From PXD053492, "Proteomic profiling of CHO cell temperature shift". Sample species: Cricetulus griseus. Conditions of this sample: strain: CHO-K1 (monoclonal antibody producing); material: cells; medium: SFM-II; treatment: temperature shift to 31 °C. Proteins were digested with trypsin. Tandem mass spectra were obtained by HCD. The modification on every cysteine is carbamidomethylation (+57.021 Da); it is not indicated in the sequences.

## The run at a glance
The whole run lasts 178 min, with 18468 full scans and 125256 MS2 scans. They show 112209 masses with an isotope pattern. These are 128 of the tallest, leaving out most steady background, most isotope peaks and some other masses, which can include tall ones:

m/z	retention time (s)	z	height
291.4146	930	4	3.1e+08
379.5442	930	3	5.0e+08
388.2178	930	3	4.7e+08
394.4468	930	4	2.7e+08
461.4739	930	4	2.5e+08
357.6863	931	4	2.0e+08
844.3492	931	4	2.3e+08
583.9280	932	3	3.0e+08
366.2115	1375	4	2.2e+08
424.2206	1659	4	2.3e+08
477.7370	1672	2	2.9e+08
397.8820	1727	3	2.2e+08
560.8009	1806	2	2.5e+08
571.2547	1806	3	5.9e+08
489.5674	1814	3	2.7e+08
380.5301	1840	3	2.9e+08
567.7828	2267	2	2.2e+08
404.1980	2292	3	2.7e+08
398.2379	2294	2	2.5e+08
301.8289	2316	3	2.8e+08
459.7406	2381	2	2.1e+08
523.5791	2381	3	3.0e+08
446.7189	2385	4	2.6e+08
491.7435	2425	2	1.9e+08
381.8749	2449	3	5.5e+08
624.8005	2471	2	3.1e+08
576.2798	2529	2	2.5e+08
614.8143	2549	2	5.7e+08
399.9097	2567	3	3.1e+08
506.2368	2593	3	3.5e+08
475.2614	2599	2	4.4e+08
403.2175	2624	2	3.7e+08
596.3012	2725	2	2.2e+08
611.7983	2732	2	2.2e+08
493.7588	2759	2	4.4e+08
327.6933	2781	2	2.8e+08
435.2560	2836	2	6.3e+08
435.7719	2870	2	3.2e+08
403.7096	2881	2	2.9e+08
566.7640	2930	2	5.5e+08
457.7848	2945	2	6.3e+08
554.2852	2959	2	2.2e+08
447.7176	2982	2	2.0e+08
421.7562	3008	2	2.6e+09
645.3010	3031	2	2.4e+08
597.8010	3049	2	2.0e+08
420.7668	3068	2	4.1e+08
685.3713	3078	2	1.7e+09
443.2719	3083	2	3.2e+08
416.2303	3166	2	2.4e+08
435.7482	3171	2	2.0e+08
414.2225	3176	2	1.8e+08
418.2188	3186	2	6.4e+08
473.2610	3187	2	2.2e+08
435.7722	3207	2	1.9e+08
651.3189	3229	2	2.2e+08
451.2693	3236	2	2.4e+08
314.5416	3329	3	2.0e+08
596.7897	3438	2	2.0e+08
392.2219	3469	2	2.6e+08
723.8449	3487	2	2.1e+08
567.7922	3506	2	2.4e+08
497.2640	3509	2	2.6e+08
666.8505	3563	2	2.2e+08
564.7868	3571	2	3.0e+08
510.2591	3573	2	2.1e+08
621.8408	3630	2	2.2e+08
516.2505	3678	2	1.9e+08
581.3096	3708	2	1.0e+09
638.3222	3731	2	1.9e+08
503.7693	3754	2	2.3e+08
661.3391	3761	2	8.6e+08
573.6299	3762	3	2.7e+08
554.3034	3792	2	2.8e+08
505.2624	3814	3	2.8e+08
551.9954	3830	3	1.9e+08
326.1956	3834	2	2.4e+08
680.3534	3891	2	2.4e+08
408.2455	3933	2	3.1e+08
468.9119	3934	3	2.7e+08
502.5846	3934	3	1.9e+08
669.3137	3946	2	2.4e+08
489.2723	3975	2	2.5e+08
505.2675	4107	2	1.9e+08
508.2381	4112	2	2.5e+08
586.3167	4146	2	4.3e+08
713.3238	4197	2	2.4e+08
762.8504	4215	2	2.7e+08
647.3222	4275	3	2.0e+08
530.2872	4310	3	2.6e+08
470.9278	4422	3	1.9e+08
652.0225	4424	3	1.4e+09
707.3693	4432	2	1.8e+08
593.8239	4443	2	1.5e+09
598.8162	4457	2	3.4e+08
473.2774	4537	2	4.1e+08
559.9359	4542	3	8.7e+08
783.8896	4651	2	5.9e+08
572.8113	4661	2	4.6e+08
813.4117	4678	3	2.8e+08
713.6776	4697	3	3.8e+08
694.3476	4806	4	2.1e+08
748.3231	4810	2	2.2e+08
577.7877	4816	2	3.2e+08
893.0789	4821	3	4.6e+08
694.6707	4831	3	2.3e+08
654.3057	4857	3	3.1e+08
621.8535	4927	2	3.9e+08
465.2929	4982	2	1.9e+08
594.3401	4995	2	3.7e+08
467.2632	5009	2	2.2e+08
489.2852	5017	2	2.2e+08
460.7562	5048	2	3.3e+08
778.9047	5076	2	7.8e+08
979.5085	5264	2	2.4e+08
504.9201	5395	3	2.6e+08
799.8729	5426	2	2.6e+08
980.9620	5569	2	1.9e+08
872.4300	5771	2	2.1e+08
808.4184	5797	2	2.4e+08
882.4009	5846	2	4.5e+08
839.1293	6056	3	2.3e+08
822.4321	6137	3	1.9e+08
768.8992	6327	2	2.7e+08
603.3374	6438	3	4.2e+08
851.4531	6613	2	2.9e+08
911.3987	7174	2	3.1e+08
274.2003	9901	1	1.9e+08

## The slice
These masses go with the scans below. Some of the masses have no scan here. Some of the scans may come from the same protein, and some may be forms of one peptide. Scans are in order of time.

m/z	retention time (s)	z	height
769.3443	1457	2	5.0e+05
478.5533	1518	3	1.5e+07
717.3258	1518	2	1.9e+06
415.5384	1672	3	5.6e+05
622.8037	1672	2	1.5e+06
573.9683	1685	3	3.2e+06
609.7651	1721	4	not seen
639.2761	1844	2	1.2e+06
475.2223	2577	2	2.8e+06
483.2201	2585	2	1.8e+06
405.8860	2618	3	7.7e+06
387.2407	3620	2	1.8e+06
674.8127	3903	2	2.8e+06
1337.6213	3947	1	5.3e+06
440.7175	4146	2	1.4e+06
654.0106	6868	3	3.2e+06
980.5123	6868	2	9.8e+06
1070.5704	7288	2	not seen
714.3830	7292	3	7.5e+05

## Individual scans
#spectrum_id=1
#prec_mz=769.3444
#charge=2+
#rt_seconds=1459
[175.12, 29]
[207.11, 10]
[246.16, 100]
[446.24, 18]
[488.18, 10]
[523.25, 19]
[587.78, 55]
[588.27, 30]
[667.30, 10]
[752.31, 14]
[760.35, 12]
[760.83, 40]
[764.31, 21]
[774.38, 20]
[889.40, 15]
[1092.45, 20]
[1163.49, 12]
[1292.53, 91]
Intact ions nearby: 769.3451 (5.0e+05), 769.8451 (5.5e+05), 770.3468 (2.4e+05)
Peptide: YAEERDQAEAEAR (confidence 99%)
Fragment annotation:
m/z 175.12: y1+
m/z 207.11: a2+
m/z 246.16: y2+
m/z 446.24: y4+
m/z 523.25: y9++
m/z 587.78: y10++
m/z 760.35: precursor-H2O++
m/z 760.83: precursor-NH3++
m/z 764.31: b6+
m/z 774.38: y7+
m/z 889.40: y8+
m/z 1092.45: b9+
m/z 1163.49: b10+
m/z 1292.53: b11+

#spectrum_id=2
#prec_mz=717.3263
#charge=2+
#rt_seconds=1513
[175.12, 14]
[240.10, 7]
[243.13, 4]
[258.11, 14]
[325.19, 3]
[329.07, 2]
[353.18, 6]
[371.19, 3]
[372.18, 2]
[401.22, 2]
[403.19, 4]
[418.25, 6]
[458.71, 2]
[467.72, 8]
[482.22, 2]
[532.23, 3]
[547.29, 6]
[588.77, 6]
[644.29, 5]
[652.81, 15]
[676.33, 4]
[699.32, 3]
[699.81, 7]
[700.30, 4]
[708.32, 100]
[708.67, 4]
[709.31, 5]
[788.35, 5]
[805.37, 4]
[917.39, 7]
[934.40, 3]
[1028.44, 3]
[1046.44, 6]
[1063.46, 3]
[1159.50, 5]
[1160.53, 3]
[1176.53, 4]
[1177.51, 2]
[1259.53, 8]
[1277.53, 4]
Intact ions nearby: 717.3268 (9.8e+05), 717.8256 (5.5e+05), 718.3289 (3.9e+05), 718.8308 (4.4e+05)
Peptide: EQLEEEEESRR (confidence 99%)
Fragment annotation:
m/z 175.12: y1+
m/z 240.10: b2-H2O+
m/z 243.13: int(LE)
m/z 258.11: b2+
m/z 353.18: b3-H2O+
m/z 371.19: b3+
m/z 401.22: y3-NH3+
m/z 403.19: y6++
m/z 418.25: y3+
m/z 458.71: y7-H2O++
m/z 467.72: y7++
m/z 482.22: b4-H2O+
m/z 532.23: y8++
m/z 547.29: y4+
m/z 588.77: y9++
m/z 644.29: y10-NH3++
m/z 652.81: y10++
m/z 676.33: y5+
m/z 708.32: precursor-H2O++
m/z 788.35: y6-NH3+
m/z 805.37: y6+
m/z 917.39: y7-NH3+
m/z 934.40: y7+
m/z 1046.44: y8-NH3+
m/z 1063.46: y8+
m/z 1159.50: y9-NH3+
m/z 1176.53: y9+
m/z 1259.53: b10+

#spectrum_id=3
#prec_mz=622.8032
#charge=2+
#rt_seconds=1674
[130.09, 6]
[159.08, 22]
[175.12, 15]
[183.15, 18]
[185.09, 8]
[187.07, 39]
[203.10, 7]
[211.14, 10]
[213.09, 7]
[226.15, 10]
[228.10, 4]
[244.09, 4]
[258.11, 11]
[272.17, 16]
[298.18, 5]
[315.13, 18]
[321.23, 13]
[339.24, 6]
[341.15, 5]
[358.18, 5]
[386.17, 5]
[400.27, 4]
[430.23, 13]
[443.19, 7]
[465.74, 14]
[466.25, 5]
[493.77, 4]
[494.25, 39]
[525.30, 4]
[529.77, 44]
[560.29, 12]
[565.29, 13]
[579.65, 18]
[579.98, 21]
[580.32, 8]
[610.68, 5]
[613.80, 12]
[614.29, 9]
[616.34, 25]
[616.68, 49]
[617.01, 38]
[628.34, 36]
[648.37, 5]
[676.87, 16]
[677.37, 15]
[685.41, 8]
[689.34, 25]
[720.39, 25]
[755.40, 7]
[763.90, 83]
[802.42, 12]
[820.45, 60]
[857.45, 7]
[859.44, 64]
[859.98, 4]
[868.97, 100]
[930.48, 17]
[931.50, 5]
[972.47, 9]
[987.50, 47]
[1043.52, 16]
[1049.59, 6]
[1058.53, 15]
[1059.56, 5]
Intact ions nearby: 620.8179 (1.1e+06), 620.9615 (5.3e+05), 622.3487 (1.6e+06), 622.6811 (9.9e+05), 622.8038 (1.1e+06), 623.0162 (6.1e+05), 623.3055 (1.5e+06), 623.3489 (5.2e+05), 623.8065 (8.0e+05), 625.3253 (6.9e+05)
Peptide: DAAGAGLECKPR (confidence 99%)
Fragment annotation:
m/z 159.08: a2+
m/z 187.07: b2+
m/z 226.15: int(KP)
m/z 258.11: b3+
m/z 272.17: y2+
m/z 315.13: b4+
m/z 386.17: b5+
m/z 400.27: y3+
m/z 430.23: y7++
m/z 443.19: b6+
m/z 465.74: y8++
m/z 494.25: y9++
m/z 529.77: y10++
m/z 560.29: y4+
m/z 565.29: y11++
m/z 613.80: precursor-H2O++
m/z 614.29: precursor-NH3++
m/z 689.34: y5+
m/z 802.42: y6+
m/z 859.44: y7+
m/z 930.48: y8+
m/z 987.50: y9+

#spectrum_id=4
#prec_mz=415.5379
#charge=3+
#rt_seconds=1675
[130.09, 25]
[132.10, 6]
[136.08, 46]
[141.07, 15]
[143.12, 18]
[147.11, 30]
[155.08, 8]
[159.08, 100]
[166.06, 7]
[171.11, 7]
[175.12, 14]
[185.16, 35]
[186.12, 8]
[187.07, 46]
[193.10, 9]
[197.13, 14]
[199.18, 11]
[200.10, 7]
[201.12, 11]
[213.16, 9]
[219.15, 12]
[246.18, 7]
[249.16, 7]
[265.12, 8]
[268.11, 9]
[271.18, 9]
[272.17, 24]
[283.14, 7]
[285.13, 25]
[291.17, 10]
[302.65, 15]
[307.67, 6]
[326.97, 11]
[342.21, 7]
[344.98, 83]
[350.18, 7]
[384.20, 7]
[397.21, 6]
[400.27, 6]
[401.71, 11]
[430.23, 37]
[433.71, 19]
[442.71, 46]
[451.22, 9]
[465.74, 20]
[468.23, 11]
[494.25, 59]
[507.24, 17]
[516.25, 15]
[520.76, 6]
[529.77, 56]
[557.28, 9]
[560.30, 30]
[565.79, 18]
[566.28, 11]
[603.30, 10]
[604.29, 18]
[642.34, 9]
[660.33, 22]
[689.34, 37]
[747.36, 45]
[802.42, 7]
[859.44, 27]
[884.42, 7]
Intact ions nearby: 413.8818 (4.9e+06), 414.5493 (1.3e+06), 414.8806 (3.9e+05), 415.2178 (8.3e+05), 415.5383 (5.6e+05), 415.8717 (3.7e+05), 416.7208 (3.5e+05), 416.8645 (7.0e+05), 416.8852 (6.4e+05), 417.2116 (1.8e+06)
The same neutral mass as scan 3, in a different charge state and at about the same time. Recurring here: scan 3's y4+, y5+, y6+, y7+, y7++, y8++, y9++ and y10++.
Peptide: DAAGAGLECKPR (confidence 99%)
Fragment annotation:
m/z 159.08: a2+
m/z 175.12: y1+
m/z 187.07: b2+
m/z 200.10: int(AAG)
m/z 272.17: y2+
m/z 400.27: y3+
m/z 401.71: y6++
m/z 430.23: y7++
m/z 465.74: y8++
m/z 494.25: y9++
m/z 520.76: y10-H2O++
m/z 529.77: y10++
m/z 560.30: y4+
m/z 689.34: y5+
m/z 802.42: y6+
m/z 859.44: y7+

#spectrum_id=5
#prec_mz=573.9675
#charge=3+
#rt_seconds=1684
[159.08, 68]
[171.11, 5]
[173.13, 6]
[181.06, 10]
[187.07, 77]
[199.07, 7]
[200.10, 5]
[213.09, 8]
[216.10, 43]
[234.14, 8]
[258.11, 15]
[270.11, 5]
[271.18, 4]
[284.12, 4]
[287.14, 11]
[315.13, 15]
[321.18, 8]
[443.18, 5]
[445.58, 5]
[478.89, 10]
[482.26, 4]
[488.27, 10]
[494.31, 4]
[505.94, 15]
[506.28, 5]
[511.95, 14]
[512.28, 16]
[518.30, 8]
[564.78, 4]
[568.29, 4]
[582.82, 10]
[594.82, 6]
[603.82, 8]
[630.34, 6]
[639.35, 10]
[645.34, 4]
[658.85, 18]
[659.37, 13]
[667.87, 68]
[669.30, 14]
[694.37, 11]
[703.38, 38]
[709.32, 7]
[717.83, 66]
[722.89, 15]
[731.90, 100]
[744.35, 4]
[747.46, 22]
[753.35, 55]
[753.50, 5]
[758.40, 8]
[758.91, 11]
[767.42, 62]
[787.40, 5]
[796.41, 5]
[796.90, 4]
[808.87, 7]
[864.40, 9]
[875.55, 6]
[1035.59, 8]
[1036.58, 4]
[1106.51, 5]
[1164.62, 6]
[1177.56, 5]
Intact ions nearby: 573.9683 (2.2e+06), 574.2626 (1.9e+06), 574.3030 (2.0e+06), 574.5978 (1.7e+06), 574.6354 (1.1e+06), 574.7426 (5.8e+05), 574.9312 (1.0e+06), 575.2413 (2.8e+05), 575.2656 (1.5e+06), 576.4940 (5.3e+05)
Relative to scan 4, this peptide measures about 475.29 Da heavier. Shared peaks include that scan's b2+. Moved by the same mass, divided by the ion's charge: that scan's y2+ to 747.46 (y6+ here), y3+ to 875.55 (y7+ here), y4+ to 1035.59 (y8+ here), y5+ to 1164.62 (y9+ here), y6++ to 639.35 (y10++ here).
Peptide: DAAGAGLECKPRPLHK (confidence 99%)
Fragment annotation:
m/z 159.08: a2+
m/z 171.11: int(GL)
m/z 187.07: b2+
m/z 200.10: int(AAG)
m/z 258.11: b3+
m/z 315.13: b4+
m/z 443.18: b6+
m/z 488.27: y13+++
m/z 494.31: y4+
m/z 511.95: y14+++
m/z 512.28: y14+++ M+1
m/z 518.30: y8++
m/z 568.29: precursor-NH3+++
m/z 582.82: y9++
m/z 639.35: y10++
m/z 658.85: y11-H2O++
m/z 659.37: y11-NH3++
m/z 667.87: y11++
m/z 694.37: y12-H2O++
m/z 703.38: y12++
m/z 722.89: y13-H2O++
m/z 731.90: y13++
m/z 747.46: y6+
m/z 758.40: y14-H2O++
m/z 758.91: y14-NH3++
m/z 767.42: y14++
m/z 787.40: b15++
m/z 875.55: y7+
m/z 1035.59: y8+
m/z 1164.62: y9+
Likely also present: SQAPCANKDEADLSSK/3 at m/z 574.26, with b2+ 216.10, y2+ 234.14, b3+ 287.14, y3+ 321.18, y8+ 864.40, y11+ 1177.56

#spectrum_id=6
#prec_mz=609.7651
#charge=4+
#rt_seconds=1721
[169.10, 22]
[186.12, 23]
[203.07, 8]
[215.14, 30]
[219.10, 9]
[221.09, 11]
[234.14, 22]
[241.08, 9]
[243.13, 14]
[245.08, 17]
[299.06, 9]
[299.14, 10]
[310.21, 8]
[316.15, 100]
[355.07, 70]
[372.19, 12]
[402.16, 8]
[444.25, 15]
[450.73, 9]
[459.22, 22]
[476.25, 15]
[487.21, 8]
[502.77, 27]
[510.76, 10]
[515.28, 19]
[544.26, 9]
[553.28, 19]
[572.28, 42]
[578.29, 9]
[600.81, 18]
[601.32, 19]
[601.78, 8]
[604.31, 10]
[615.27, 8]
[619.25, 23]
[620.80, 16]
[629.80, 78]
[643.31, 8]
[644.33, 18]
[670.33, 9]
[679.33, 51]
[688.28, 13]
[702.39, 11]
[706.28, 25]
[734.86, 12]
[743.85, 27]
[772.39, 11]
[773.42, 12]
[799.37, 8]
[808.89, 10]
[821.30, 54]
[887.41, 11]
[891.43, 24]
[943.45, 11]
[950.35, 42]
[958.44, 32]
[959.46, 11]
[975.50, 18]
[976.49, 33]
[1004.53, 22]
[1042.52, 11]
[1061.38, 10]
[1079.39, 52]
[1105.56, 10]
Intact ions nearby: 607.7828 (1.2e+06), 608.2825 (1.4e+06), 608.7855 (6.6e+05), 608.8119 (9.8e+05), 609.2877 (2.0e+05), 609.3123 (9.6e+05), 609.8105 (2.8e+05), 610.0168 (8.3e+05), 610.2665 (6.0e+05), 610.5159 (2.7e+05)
Peptide: KGTGDCSDEEVDGKADGAEAKPAE (confidence 99%)
Fragment annotation:
m/z 169.10: b2-NH3+
m/z 186.12: b2+
m/z 203.07: int(SD)
m/z 219.10: y2+
m/z 245.08: int(DE)
m/z 316.15: y3+
m/z 402.16: b8-H2O++
m/z 444.25: y4+
m/z 459.22: b5+
m/z 515.28: y5+
m/z 572.28: y12++
m/z 619.25: b6+
m/z 620.80: y13-H2O++
m/z 629.80: y13++
m/z 644.33: y6+
m/z 670.33: y14-H2O++
m/z 679.33: y14++
m/z 688.28: b7-H2O+
m/z 706.28: b7+
m/z 734.86: y15-H2O++
m/z 743.85: y15++
m/z 772.39: y8+
m/z 799.37: y16-H2O++
m/z 821.30: b8+
m/z 887.41: y9+
m/z 950.35: b9+
m/z 958.44: y10+
m/z 1061.38: b10-H2O+
m/z 1079.39: b10+

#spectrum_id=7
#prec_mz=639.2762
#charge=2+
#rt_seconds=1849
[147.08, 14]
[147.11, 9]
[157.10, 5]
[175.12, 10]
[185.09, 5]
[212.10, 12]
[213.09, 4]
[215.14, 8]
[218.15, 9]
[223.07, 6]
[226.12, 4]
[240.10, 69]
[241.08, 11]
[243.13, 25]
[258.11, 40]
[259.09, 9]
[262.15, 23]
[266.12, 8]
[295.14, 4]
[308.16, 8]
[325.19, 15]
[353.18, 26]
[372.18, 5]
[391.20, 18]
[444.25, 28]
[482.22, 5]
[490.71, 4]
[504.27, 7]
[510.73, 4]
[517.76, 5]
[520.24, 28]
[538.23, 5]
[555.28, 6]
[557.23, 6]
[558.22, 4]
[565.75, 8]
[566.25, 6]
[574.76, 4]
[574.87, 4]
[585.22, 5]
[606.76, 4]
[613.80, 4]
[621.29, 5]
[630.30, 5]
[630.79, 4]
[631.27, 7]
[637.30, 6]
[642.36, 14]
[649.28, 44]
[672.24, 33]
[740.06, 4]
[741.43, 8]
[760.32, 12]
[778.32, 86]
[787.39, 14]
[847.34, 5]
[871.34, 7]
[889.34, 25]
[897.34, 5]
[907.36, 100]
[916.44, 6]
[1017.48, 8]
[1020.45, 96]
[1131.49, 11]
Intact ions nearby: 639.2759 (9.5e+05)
Against scan 2, the neutral mass is about 156.10 Da lighter. Recurring here: that scan's b2+ and y1+. Shifted by that mass: that scan's y3+ to 262.15 (y2+ here), y4+ to 391.20 (y3+ here), y5+ to 520.24 (y4+ here), y6+ to 649.28 (y5+ here), y7+ to 778.32 (y6+ here).
Peptide: EQLEEEEESR (confidence 99%)
Fragment annotation:
m/z 175.12: y1+
m/z 215.14: int(LE-CO)
m/z 240.10: b2-H2O+
m/z 241.08: b2-NH3+
m/z 243.13: int(LE)
m/z 258.11: b2+
m/z 259.09: int(EE)
m/z 262.15: y2+
m/z 353.18: b3-H2O+
m/z 372.18: int(LEE)
m/z 391.20: y3+
m/z 482.22: b4-H2O+
m/z 510.73: y8++
m/z 520.24: y4+
m/z 565.75: y9-H2O++
m/z 566.25: y9-NH3++
m/z 574.76: y9++
m/z 631.27: y5-H2O+
m/z 649.28: y5+
m/z 760.32: y6-H2O+
m/z 778.32: y6+
m/z 889.34: y7-H2O+
m/z 907.36: y7+
m/z 1020.45: y8+
m/z 1131.49: y9-NH3+

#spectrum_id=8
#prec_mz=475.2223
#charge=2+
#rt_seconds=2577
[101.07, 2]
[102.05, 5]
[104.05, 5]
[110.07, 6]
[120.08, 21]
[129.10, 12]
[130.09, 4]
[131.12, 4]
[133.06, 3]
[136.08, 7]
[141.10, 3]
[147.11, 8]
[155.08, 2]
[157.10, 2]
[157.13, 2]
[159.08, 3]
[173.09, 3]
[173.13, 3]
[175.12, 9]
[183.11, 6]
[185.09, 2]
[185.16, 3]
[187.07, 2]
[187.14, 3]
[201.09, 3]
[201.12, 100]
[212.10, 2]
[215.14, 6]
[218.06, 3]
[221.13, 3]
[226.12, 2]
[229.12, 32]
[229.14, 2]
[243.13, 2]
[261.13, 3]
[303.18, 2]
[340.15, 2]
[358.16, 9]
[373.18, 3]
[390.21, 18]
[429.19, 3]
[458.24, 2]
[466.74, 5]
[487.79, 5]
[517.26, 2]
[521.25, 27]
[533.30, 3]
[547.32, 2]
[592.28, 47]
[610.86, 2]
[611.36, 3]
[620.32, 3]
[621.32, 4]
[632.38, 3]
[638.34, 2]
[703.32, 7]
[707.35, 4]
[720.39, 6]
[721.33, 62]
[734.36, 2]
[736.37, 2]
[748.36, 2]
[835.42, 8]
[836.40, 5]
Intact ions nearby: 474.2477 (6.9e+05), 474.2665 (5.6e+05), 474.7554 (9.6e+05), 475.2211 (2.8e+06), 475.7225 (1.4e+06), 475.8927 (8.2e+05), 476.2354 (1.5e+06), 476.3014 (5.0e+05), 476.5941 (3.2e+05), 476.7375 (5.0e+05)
Peptide: DLEAMSQR (confidence 99%)
Fragment annotation:
m/z 101.07: Q immonium
m/z 102.05: E immonium
m/z 104.05: M immonium
m/z 173.09: int(EA-CO)
m/z 175.12: y1+
m/z 201.09: int(EA)
m/z 201.12: a2+
m/z 215.14: int(LE-CO)
m/z 229.12: b2+
m/z 243.13: int(LE)
m/z 261.13: y4++
m/z 303.18: y2+
m/z 340.15: b3-H2O+
m/z 358.16: b3+
m/z 373.18: y3-NH3+
m/z 390.21: y3+
m/z 429.19: b4+
m/z 521.25: y4+
m/z 592.28: y5+
m/z 703.32: y6-H2O+
m/z 721.33: y6+

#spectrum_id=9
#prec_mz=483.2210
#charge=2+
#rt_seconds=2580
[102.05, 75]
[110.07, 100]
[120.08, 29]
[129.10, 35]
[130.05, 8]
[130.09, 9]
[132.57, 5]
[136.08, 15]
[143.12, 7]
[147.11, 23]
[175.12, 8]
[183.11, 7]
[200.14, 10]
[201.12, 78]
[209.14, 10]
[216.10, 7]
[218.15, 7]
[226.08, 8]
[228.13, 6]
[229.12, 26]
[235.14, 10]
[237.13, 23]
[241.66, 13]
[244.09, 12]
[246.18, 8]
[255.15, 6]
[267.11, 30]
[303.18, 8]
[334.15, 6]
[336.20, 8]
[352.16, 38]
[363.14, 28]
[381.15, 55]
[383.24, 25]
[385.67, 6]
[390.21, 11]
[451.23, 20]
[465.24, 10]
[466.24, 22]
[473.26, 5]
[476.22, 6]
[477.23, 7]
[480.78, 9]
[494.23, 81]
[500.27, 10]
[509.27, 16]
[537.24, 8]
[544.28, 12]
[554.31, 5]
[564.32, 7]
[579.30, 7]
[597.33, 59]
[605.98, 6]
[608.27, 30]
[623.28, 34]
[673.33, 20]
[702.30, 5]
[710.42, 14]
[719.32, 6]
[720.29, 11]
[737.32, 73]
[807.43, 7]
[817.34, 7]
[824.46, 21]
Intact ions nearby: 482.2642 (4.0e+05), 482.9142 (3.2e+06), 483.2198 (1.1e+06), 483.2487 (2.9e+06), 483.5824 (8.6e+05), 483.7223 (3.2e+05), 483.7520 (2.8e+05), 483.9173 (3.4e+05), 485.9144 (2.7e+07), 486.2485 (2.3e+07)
Compared with scan 8, this peptide measures about 16.00 Da heavier. The peaks in common include scan 8's b2+, y1+, y2+ and y3+. Shifted by that mass: that scan's y4+ to 537.24, y5+ to 608.27, y6+ to 737.32.
Peptide: DLEAM[Oxidation]SQR (confidence 99%)
Fragment annotation:
m/z 102.05: E immonium
m/z 175.12: y1+
m/z 201.12: a2+
m/z 229.12: b2+
m/z 303.18: y2+
m/z 390.21: y3+
m/z 537.24: y4+
m/z 544.28: y5-CH4SO+
m/z 608.27: y5+
m/z 673.33: y6-CH4SO+
m/z 719.32: y6-H2O+
m/z 720.29: y6-NH3+
m/z 737.32: y6+
Likely also present: HENLENIDVHVK/3 at m/z 482.91, with y1+ 147.11, y2+ 246.18, b2+ 267.11, b3+ 381.15, y3+ 383.24, b4+ 494.23, y5+ 597.33, b5+ 623.28, y6+ 710.42, y7+ 824.46

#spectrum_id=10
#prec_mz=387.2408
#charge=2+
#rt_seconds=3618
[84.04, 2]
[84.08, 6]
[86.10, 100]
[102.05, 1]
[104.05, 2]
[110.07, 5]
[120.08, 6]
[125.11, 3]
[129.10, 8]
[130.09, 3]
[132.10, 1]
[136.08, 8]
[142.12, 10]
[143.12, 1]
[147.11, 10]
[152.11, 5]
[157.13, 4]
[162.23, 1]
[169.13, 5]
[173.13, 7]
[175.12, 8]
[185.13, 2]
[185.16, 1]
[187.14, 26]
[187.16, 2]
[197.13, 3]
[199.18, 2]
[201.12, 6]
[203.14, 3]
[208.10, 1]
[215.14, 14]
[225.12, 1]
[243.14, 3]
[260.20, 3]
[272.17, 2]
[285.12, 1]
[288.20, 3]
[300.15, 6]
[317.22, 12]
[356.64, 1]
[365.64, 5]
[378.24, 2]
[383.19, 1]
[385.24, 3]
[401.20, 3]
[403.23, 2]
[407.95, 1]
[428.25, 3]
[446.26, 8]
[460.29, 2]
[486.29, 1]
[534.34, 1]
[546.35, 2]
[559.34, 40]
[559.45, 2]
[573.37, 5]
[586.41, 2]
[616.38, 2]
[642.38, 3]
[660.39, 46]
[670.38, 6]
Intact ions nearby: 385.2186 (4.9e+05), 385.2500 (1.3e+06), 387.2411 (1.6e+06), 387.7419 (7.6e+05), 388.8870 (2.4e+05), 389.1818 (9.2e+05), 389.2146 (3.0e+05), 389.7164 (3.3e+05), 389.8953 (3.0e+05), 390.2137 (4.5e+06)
Peptide: LTLEGIK (confidence 65%) or LTLEGLK (confidence 25%) or ITLEVAK (confidence 5%)
Fragment annotation (first sequence):
m/z 84.04: E-H2O immonium
m/z 84.08: K-NH3 immonium
m/z 86.10: L/I immonium
m/z 102.05: E immonium
m/z 129.10: y1-H2O+
m/z 130.09: y1-NH3+
m/z 147.11: y1+
m/z 187.14: a2+
m/z 197.13: b2-H2O+
m/z 215.14: b2+
m/z 225.12: int(LE-H2O)
m/z 243.14: int(LE)
m/z 260.20: y2+
m/z 300.15: int(LEG)
m/z 317.22: y3+
m/z 378.24: precursor-H2O++
m/z 401.20: int(TLEG)
m/z 428.25: y4-H2O+
m/z 446.26: y4+
m/z 559.34: y5+
m/z 642.38: y6-H2O+
m/z 660.39: y6+

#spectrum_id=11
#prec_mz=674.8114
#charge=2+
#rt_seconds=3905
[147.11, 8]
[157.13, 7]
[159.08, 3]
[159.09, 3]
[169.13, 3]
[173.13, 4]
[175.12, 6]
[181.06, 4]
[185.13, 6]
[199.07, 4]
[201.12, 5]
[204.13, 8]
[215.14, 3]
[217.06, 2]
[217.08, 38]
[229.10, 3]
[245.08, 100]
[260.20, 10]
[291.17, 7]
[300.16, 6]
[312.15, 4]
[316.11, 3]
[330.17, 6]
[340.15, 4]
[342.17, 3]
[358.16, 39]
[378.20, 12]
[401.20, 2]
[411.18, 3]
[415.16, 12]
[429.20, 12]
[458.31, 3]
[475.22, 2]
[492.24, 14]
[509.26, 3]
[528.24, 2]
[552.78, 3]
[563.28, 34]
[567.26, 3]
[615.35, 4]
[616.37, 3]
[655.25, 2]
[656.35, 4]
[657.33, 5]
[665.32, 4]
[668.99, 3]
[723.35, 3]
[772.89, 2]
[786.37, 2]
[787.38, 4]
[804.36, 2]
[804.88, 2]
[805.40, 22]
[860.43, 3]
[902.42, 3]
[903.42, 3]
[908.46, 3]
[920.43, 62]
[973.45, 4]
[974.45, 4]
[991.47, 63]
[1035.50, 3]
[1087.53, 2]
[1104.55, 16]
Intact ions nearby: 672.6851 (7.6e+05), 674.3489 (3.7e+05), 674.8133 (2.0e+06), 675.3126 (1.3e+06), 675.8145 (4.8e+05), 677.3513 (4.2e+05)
Peptide: DELADEIANSSGK (confidence 99%)
Fragment annotation:
m/z 147.11: y1+
m/z 157.13: int(LA-CO)
m/z 185.13: int(LA)
m/z 204.13: y2+
m/z 217.08: a2+
m/z 245.08: b2+
m/z 291.17: y3+
m/z 300.16: int(LAD)
m/z 316.11: int(ADE)
m/z 330.17: a3+
m/z 340.15: b3-H2O+
m/z 358.16: b3+
m/z 378.20: y4+
m/z 401.20: a4+
m/z 411.18: b4-H2O+
m/z 429.20: b4+
m/z 475.22: y5-NH3+
m/z 492.24: y5+
m/z 552.78: y11++
m/z 563.28: y6+
m/z 655.25: b6-H2O+
m/z 805.40: y8+
m/z 902.42: y9-H2O+
m/z 903.42: y9-H2O+ M+1
m/z 920.43: y9+
m/z 973.45: y10-H2O+
m/z 974.45: y10-NH3+
m/z 991.47: y10+
m/z 1087.53: y11-NH3+
m/z 1104.55: y11+

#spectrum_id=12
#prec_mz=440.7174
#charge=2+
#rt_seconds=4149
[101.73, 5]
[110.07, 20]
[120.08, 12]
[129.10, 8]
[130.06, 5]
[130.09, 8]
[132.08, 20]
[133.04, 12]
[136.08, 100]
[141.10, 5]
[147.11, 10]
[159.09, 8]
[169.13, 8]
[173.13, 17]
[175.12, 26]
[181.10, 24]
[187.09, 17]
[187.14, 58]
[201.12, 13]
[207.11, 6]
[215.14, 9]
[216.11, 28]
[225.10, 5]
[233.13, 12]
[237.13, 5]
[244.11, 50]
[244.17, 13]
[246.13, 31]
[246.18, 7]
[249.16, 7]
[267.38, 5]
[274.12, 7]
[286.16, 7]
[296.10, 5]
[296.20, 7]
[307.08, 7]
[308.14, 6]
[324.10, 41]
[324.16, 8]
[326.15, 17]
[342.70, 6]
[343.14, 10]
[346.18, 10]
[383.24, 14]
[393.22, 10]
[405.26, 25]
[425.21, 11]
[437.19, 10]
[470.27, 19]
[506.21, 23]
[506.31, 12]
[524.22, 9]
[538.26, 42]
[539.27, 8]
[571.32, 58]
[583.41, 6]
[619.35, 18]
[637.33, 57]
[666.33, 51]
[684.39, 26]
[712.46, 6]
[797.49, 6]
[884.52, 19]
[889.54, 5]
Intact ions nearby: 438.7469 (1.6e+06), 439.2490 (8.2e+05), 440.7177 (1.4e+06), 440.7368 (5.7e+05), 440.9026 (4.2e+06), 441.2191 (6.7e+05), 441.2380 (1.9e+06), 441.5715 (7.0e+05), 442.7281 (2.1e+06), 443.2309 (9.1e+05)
Peptide: unassigned
A peptide near this m/z would explain some peaks: YCLSILTSHVK/3 at m/z 440.90, with y1+ 147.11, y2+ 246.18, b2+ 324.10, y3+ 383.24, y4+ 470.27, b4+ 524.22, y5+ 571.32, y7+ 797.49, y8+ 884.52

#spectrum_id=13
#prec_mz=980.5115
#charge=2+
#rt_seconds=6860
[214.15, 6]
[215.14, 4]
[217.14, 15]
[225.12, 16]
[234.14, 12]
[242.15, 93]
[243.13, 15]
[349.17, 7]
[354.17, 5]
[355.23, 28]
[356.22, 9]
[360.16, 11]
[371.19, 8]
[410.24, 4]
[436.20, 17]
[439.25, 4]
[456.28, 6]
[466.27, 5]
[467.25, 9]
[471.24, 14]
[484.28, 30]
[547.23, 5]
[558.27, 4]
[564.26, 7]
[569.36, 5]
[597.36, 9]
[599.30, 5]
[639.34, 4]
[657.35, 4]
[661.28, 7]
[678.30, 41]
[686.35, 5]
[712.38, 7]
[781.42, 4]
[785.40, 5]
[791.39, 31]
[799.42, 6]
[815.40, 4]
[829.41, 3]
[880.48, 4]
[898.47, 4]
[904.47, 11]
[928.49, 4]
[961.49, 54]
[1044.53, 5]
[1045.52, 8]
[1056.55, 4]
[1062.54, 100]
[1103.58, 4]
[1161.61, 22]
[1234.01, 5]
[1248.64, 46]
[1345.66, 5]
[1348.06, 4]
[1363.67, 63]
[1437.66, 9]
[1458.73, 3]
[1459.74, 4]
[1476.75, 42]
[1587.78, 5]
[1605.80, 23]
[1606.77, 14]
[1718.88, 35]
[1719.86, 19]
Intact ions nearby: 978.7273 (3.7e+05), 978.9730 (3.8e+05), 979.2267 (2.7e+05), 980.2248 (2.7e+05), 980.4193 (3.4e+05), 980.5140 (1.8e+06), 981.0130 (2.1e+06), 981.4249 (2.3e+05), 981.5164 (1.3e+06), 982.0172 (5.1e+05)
Peptide: LQLELDSVTGLLNQSDSK (confidence 99%)
Fragment annotation:
m/z 214.15: a2+
m/z 225.12: b2-NH3+
m/z 234.14: y2+
m/z 242.15: b2+
m/z 349.17: y3+
m/z 355.23: b3+
m/z 356.22: int(LEL)
m/z 371.19: int(QLE)
m/z 436.20: y4+
m/z 456.28: a4+
m/z 466.27: b4-H2O+
m/z 467.25: b4-NH3+
m/z 471.24: int(LELD)
m/z 484.28: b4+
m/z 547.23: y5-NH3+
m/z 564.26: y5+
m/z 569.36: a5+
m/z 597.36: b5+
m/z 661.28: y6-NH3+
m/z 678.30: y6+
m/z 712.38: b6+
m/z 791.39: y7+
m/z 799.42: b7+
m/z 880.48: b8-H2O+
m/z 904.47: y8+
m/z 961.49: y9+
m/z 1044.53: y10-H2O+
m/z 1045.52: y10-NH3+
m/z 1056.55: b10+
m/z 1062.54: y10+
m/z 1161.61: y11+
m/z 1248.64: y12+
m/z 1345.66: y13-H2O+
m/z 1363.67: y13+
m/z 1458.73: y14-H2O+
m/z 1459.74: y14-H2O+ M+1
m/z 1476.75: y14+
m/z 1587.78: y15-H2O+
m/z 1605.80: y15+
m/z 1718.88: y16+

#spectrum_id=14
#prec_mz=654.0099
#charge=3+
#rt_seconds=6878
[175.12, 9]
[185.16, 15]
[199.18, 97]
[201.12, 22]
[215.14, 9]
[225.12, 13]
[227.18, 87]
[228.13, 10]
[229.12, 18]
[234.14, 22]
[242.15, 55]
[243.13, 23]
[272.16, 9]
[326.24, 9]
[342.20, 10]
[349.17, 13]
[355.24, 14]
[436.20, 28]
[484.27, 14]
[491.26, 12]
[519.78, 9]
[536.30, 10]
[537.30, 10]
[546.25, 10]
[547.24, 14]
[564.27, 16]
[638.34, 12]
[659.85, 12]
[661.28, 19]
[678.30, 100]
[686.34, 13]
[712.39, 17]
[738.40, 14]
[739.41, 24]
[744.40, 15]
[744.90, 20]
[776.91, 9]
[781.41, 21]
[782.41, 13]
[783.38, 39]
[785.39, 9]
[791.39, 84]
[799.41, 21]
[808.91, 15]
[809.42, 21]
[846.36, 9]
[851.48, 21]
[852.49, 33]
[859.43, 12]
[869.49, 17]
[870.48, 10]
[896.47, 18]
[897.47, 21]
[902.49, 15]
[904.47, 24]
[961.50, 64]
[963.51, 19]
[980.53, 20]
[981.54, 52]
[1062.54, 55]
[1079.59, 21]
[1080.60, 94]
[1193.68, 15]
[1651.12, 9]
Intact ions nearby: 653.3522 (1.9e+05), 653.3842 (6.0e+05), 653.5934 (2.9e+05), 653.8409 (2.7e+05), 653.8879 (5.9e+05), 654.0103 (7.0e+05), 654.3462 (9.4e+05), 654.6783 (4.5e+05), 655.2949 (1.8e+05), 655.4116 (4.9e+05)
The same neutral mass as scan 13, in a different charge state and at about the same time. Shared peaks include that scan's y3+, y4+, y5+, y6+, y7+, y8+, y9+ and y10+.
Peptide: LQLELDSVTGLLNQSDSK (confidence 99%)
Fragment annotation:
m/z 199.18: int(LL-CO)
m/z 201.12: int(VT)
m/z 215.14: int(LE-CO)
m/z 225.12: b2-NH3+
m/z 227.18: int(LL)
m/z 228.13: int(LN)
m/z 229.12: int(LD)
m/z 234.14: y2+
m/z 242.15: b2+
m/z 243.13: int(LE)
m/z 349.17: y3+
m/z 355.24: b3+
m/z 436.20: y4+
m/z 484.27: b4+
m/z 546.25: y5-H2O+
m/z 547.24: y5-NH3+
m/z 564.27: y5+
m/z 661.28: y6-NH3+
m/z 678.30: y6+
m/z 712.39: b6+
m/z 781.41: b7-H2O+
m/z 782.41: b7-NH3+
m/z 791.39: y7+
m/z 799.41: b7+
m/z 904.47: y8+
m/z 961.50: y9+
m/z 981.54: b9-H2O+
m/z 1062.54: y10+

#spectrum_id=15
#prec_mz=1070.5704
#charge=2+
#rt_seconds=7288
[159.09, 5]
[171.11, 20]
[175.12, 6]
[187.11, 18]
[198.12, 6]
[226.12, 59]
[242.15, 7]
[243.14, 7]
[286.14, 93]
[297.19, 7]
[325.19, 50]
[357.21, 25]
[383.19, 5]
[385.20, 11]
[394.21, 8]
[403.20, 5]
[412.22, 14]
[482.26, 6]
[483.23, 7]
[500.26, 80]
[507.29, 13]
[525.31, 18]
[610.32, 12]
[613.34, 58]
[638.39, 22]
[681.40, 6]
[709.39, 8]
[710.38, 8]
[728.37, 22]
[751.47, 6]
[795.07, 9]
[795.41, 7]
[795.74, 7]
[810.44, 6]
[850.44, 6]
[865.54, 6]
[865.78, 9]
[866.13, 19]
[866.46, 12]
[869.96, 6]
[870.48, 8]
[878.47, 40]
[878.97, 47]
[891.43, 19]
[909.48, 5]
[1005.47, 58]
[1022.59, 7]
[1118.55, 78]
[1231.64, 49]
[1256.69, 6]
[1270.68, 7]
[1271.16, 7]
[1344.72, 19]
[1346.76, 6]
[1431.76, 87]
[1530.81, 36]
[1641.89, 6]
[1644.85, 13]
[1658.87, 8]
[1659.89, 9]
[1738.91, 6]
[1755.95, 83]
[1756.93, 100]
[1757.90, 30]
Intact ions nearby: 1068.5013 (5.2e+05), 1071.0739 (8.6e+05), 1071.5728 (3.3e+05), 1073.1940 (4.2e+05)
Peptide: GLDVPQVSLIINYDLPNNR (confidence 99%)
Fragment annotation:
m/z 171.11: b2+
m/z 175.12: y1+
m/z 187.11: int(VS)
m/z 198.12: int(PQ-CO)
m/z 226.12: int(PQ)
m/z 286.14: b3+
m/z 325.19: int(VPQ)
m/z 357.21: a4+
m/z 385.20: b4+
m/z 403.20: y3+
m/z 412.22: int(PQVS)
m/z 482.26: b5+
m/z 483.23: y4-NH3+
m/z 500.26: y4+
m/z 610.32: b6+
m/z 613.34: y5+
m/z 638.39: int(PQVSLI)
m/z 681.40: a7+
m/z 709.39: b7+
m/z 728.37: y6+
m/z 869.96: y15-NH3++
m/z 878.47: y15++
m/z 878.97: y15++ M+1
m/z 891.43: y7+
m/z 1005.47: y8+
m/z 1022.59: b10+
m/z 1118.55: y9+
m/z 1231.64: y10+
m/z 1344.72: y11+
m/z 1431.76: y12+
m/z 1530.81: y13+
m/z 1658.87: y14+
m/z 1738.91: y15-NH3+
m/z 1755.95: y15+

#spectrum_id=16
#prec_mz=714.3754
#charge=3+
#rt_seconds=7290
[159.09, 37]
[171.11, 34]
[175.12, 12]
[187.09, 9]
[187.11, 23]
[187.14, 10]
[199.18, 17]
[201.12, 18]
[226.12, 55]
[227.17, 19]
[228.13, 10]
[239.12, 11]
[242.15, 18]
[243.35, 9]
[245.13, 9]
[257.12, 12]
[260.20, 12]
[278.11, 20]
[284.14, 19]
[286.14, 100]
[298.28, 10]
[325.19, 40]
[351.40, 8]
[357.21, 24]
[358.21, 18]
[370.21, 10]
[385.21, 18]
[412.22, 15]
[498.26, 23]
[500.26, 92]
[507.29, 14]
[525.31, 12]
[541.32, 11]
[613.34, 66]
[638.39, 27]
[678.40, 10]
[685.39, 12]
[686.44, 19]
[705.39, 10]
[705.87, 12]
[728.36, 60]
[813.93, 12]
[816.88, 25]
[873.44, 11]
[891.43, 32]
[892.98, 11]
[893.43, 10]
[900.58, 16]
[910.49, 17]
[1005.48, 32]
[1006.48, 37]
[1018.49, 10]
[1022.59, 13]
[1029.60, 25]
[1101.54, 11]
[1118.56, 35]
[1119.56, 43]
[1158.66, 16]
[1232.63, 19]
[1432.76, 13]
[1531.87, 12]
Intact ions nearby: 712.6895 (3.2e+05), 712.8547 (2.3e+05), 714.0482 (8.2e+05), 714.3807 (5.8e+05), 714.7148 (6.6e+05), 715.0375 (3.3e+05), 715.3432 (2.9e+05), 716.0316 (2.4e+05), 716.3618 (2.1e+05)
Compared with scan 15, the neutral mass is about 0.98 Da heavier. The peaks in common include scan 15's b4+, y1+, y4+, y5+, y6+, y7+, y8+ and y9+.
Peptide: GLDVPQ[Deamidated]VSLIINYDLPNNR (confidence 60%) or GLDVPQVSLIINYDLPNNR via the M+1 peak (confidence 5%)
Fragment annotation (first sequence):
m/z 171.11: b2+
m/z 175.12: y1+
m/z 286.14: b3+
m/z 325.19: int(LPN)
m/z 357.21: a4+
m/z 385.21: b4+
m/z 500.26: y4+
m/z 613.34: y5+
m/z 728.36: y6+
m/z 891.43: y7+
m/z 910.49: b9+
m/z 1005.48: y8+
m/z 1006.48: y8+ M+1
m/z 1101.54: y9-NH3+
m/z 1118.56: y9+
m/z 1119.56: y9+ M+1

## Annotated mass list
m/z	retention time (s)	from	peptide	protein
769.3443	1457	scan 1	YAEERDQAEAEAR	Myh9
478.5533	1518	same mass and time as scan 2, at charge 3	EQLEEEEESRR	Myh9
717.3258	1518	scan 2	EQLEEEEESRR	Myh9
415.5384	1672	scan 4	DAAGAGLECKPR	Srrt
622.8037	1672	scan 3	DAAGAGLECKPR	Srrt
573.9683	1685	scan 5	DAAGAGLECKPRPLHK	Srrt
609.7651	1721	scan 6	KGTGDCSDEEVDGKADGAEAKPAE	Myh9
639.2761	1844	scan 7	EQLEEEEESR	Myh9
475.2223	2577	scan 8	DLEAMSQR	Myh9
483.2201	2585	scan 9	DLEAM[Oxidation]SQR	Myh9
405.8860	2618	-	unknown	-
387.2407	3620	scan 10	LTLEGIK (I or L uncertain)	Eif4a3
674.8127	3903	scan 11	DELADEIANSSGK	Myh9
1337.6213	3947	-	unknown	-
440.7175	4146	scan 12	unknown	-
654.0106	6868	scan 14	LQLELDSVTGLLNQSDSK	Myh9
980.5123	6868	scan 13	LQLELDSVTGLLNQSDSK	Myh9
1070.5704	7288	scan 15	GLDVPQVSLIINYDLPNNR	Eif4a3
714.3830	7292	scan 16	GLDVPQ[Deamidated]VSLIINYDLPNNR (uncertain)	Eif4a3, if the peptide is right

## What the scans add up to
- Scans 1, 2, 6, 7, 8, 9, 11, 13 and 14: 7 peptides of Myosin-9 (Myh9, A0A3L7I2J9). These scans cover residues 1278-1295, 1343-1353, 1393-1400, 1460-1472, 1704-1716 and 1937-1960 of its 1960 residues.
- Scans 3, 4 and 5: 2 peptides of Serrate RNA effector molecule homolog (Srrt, A0A8C2QCB9). These scans cover residues 405-420 of its 879 residues.
- Scans 10 and 15: 2 peptides of Eukaryotic initiation factor 4A-III (Eif4a3, A0A8C2QNE7). These scans cover residues 246-252 and 340-358 of its 411 residues. Scan 16 may belong here too.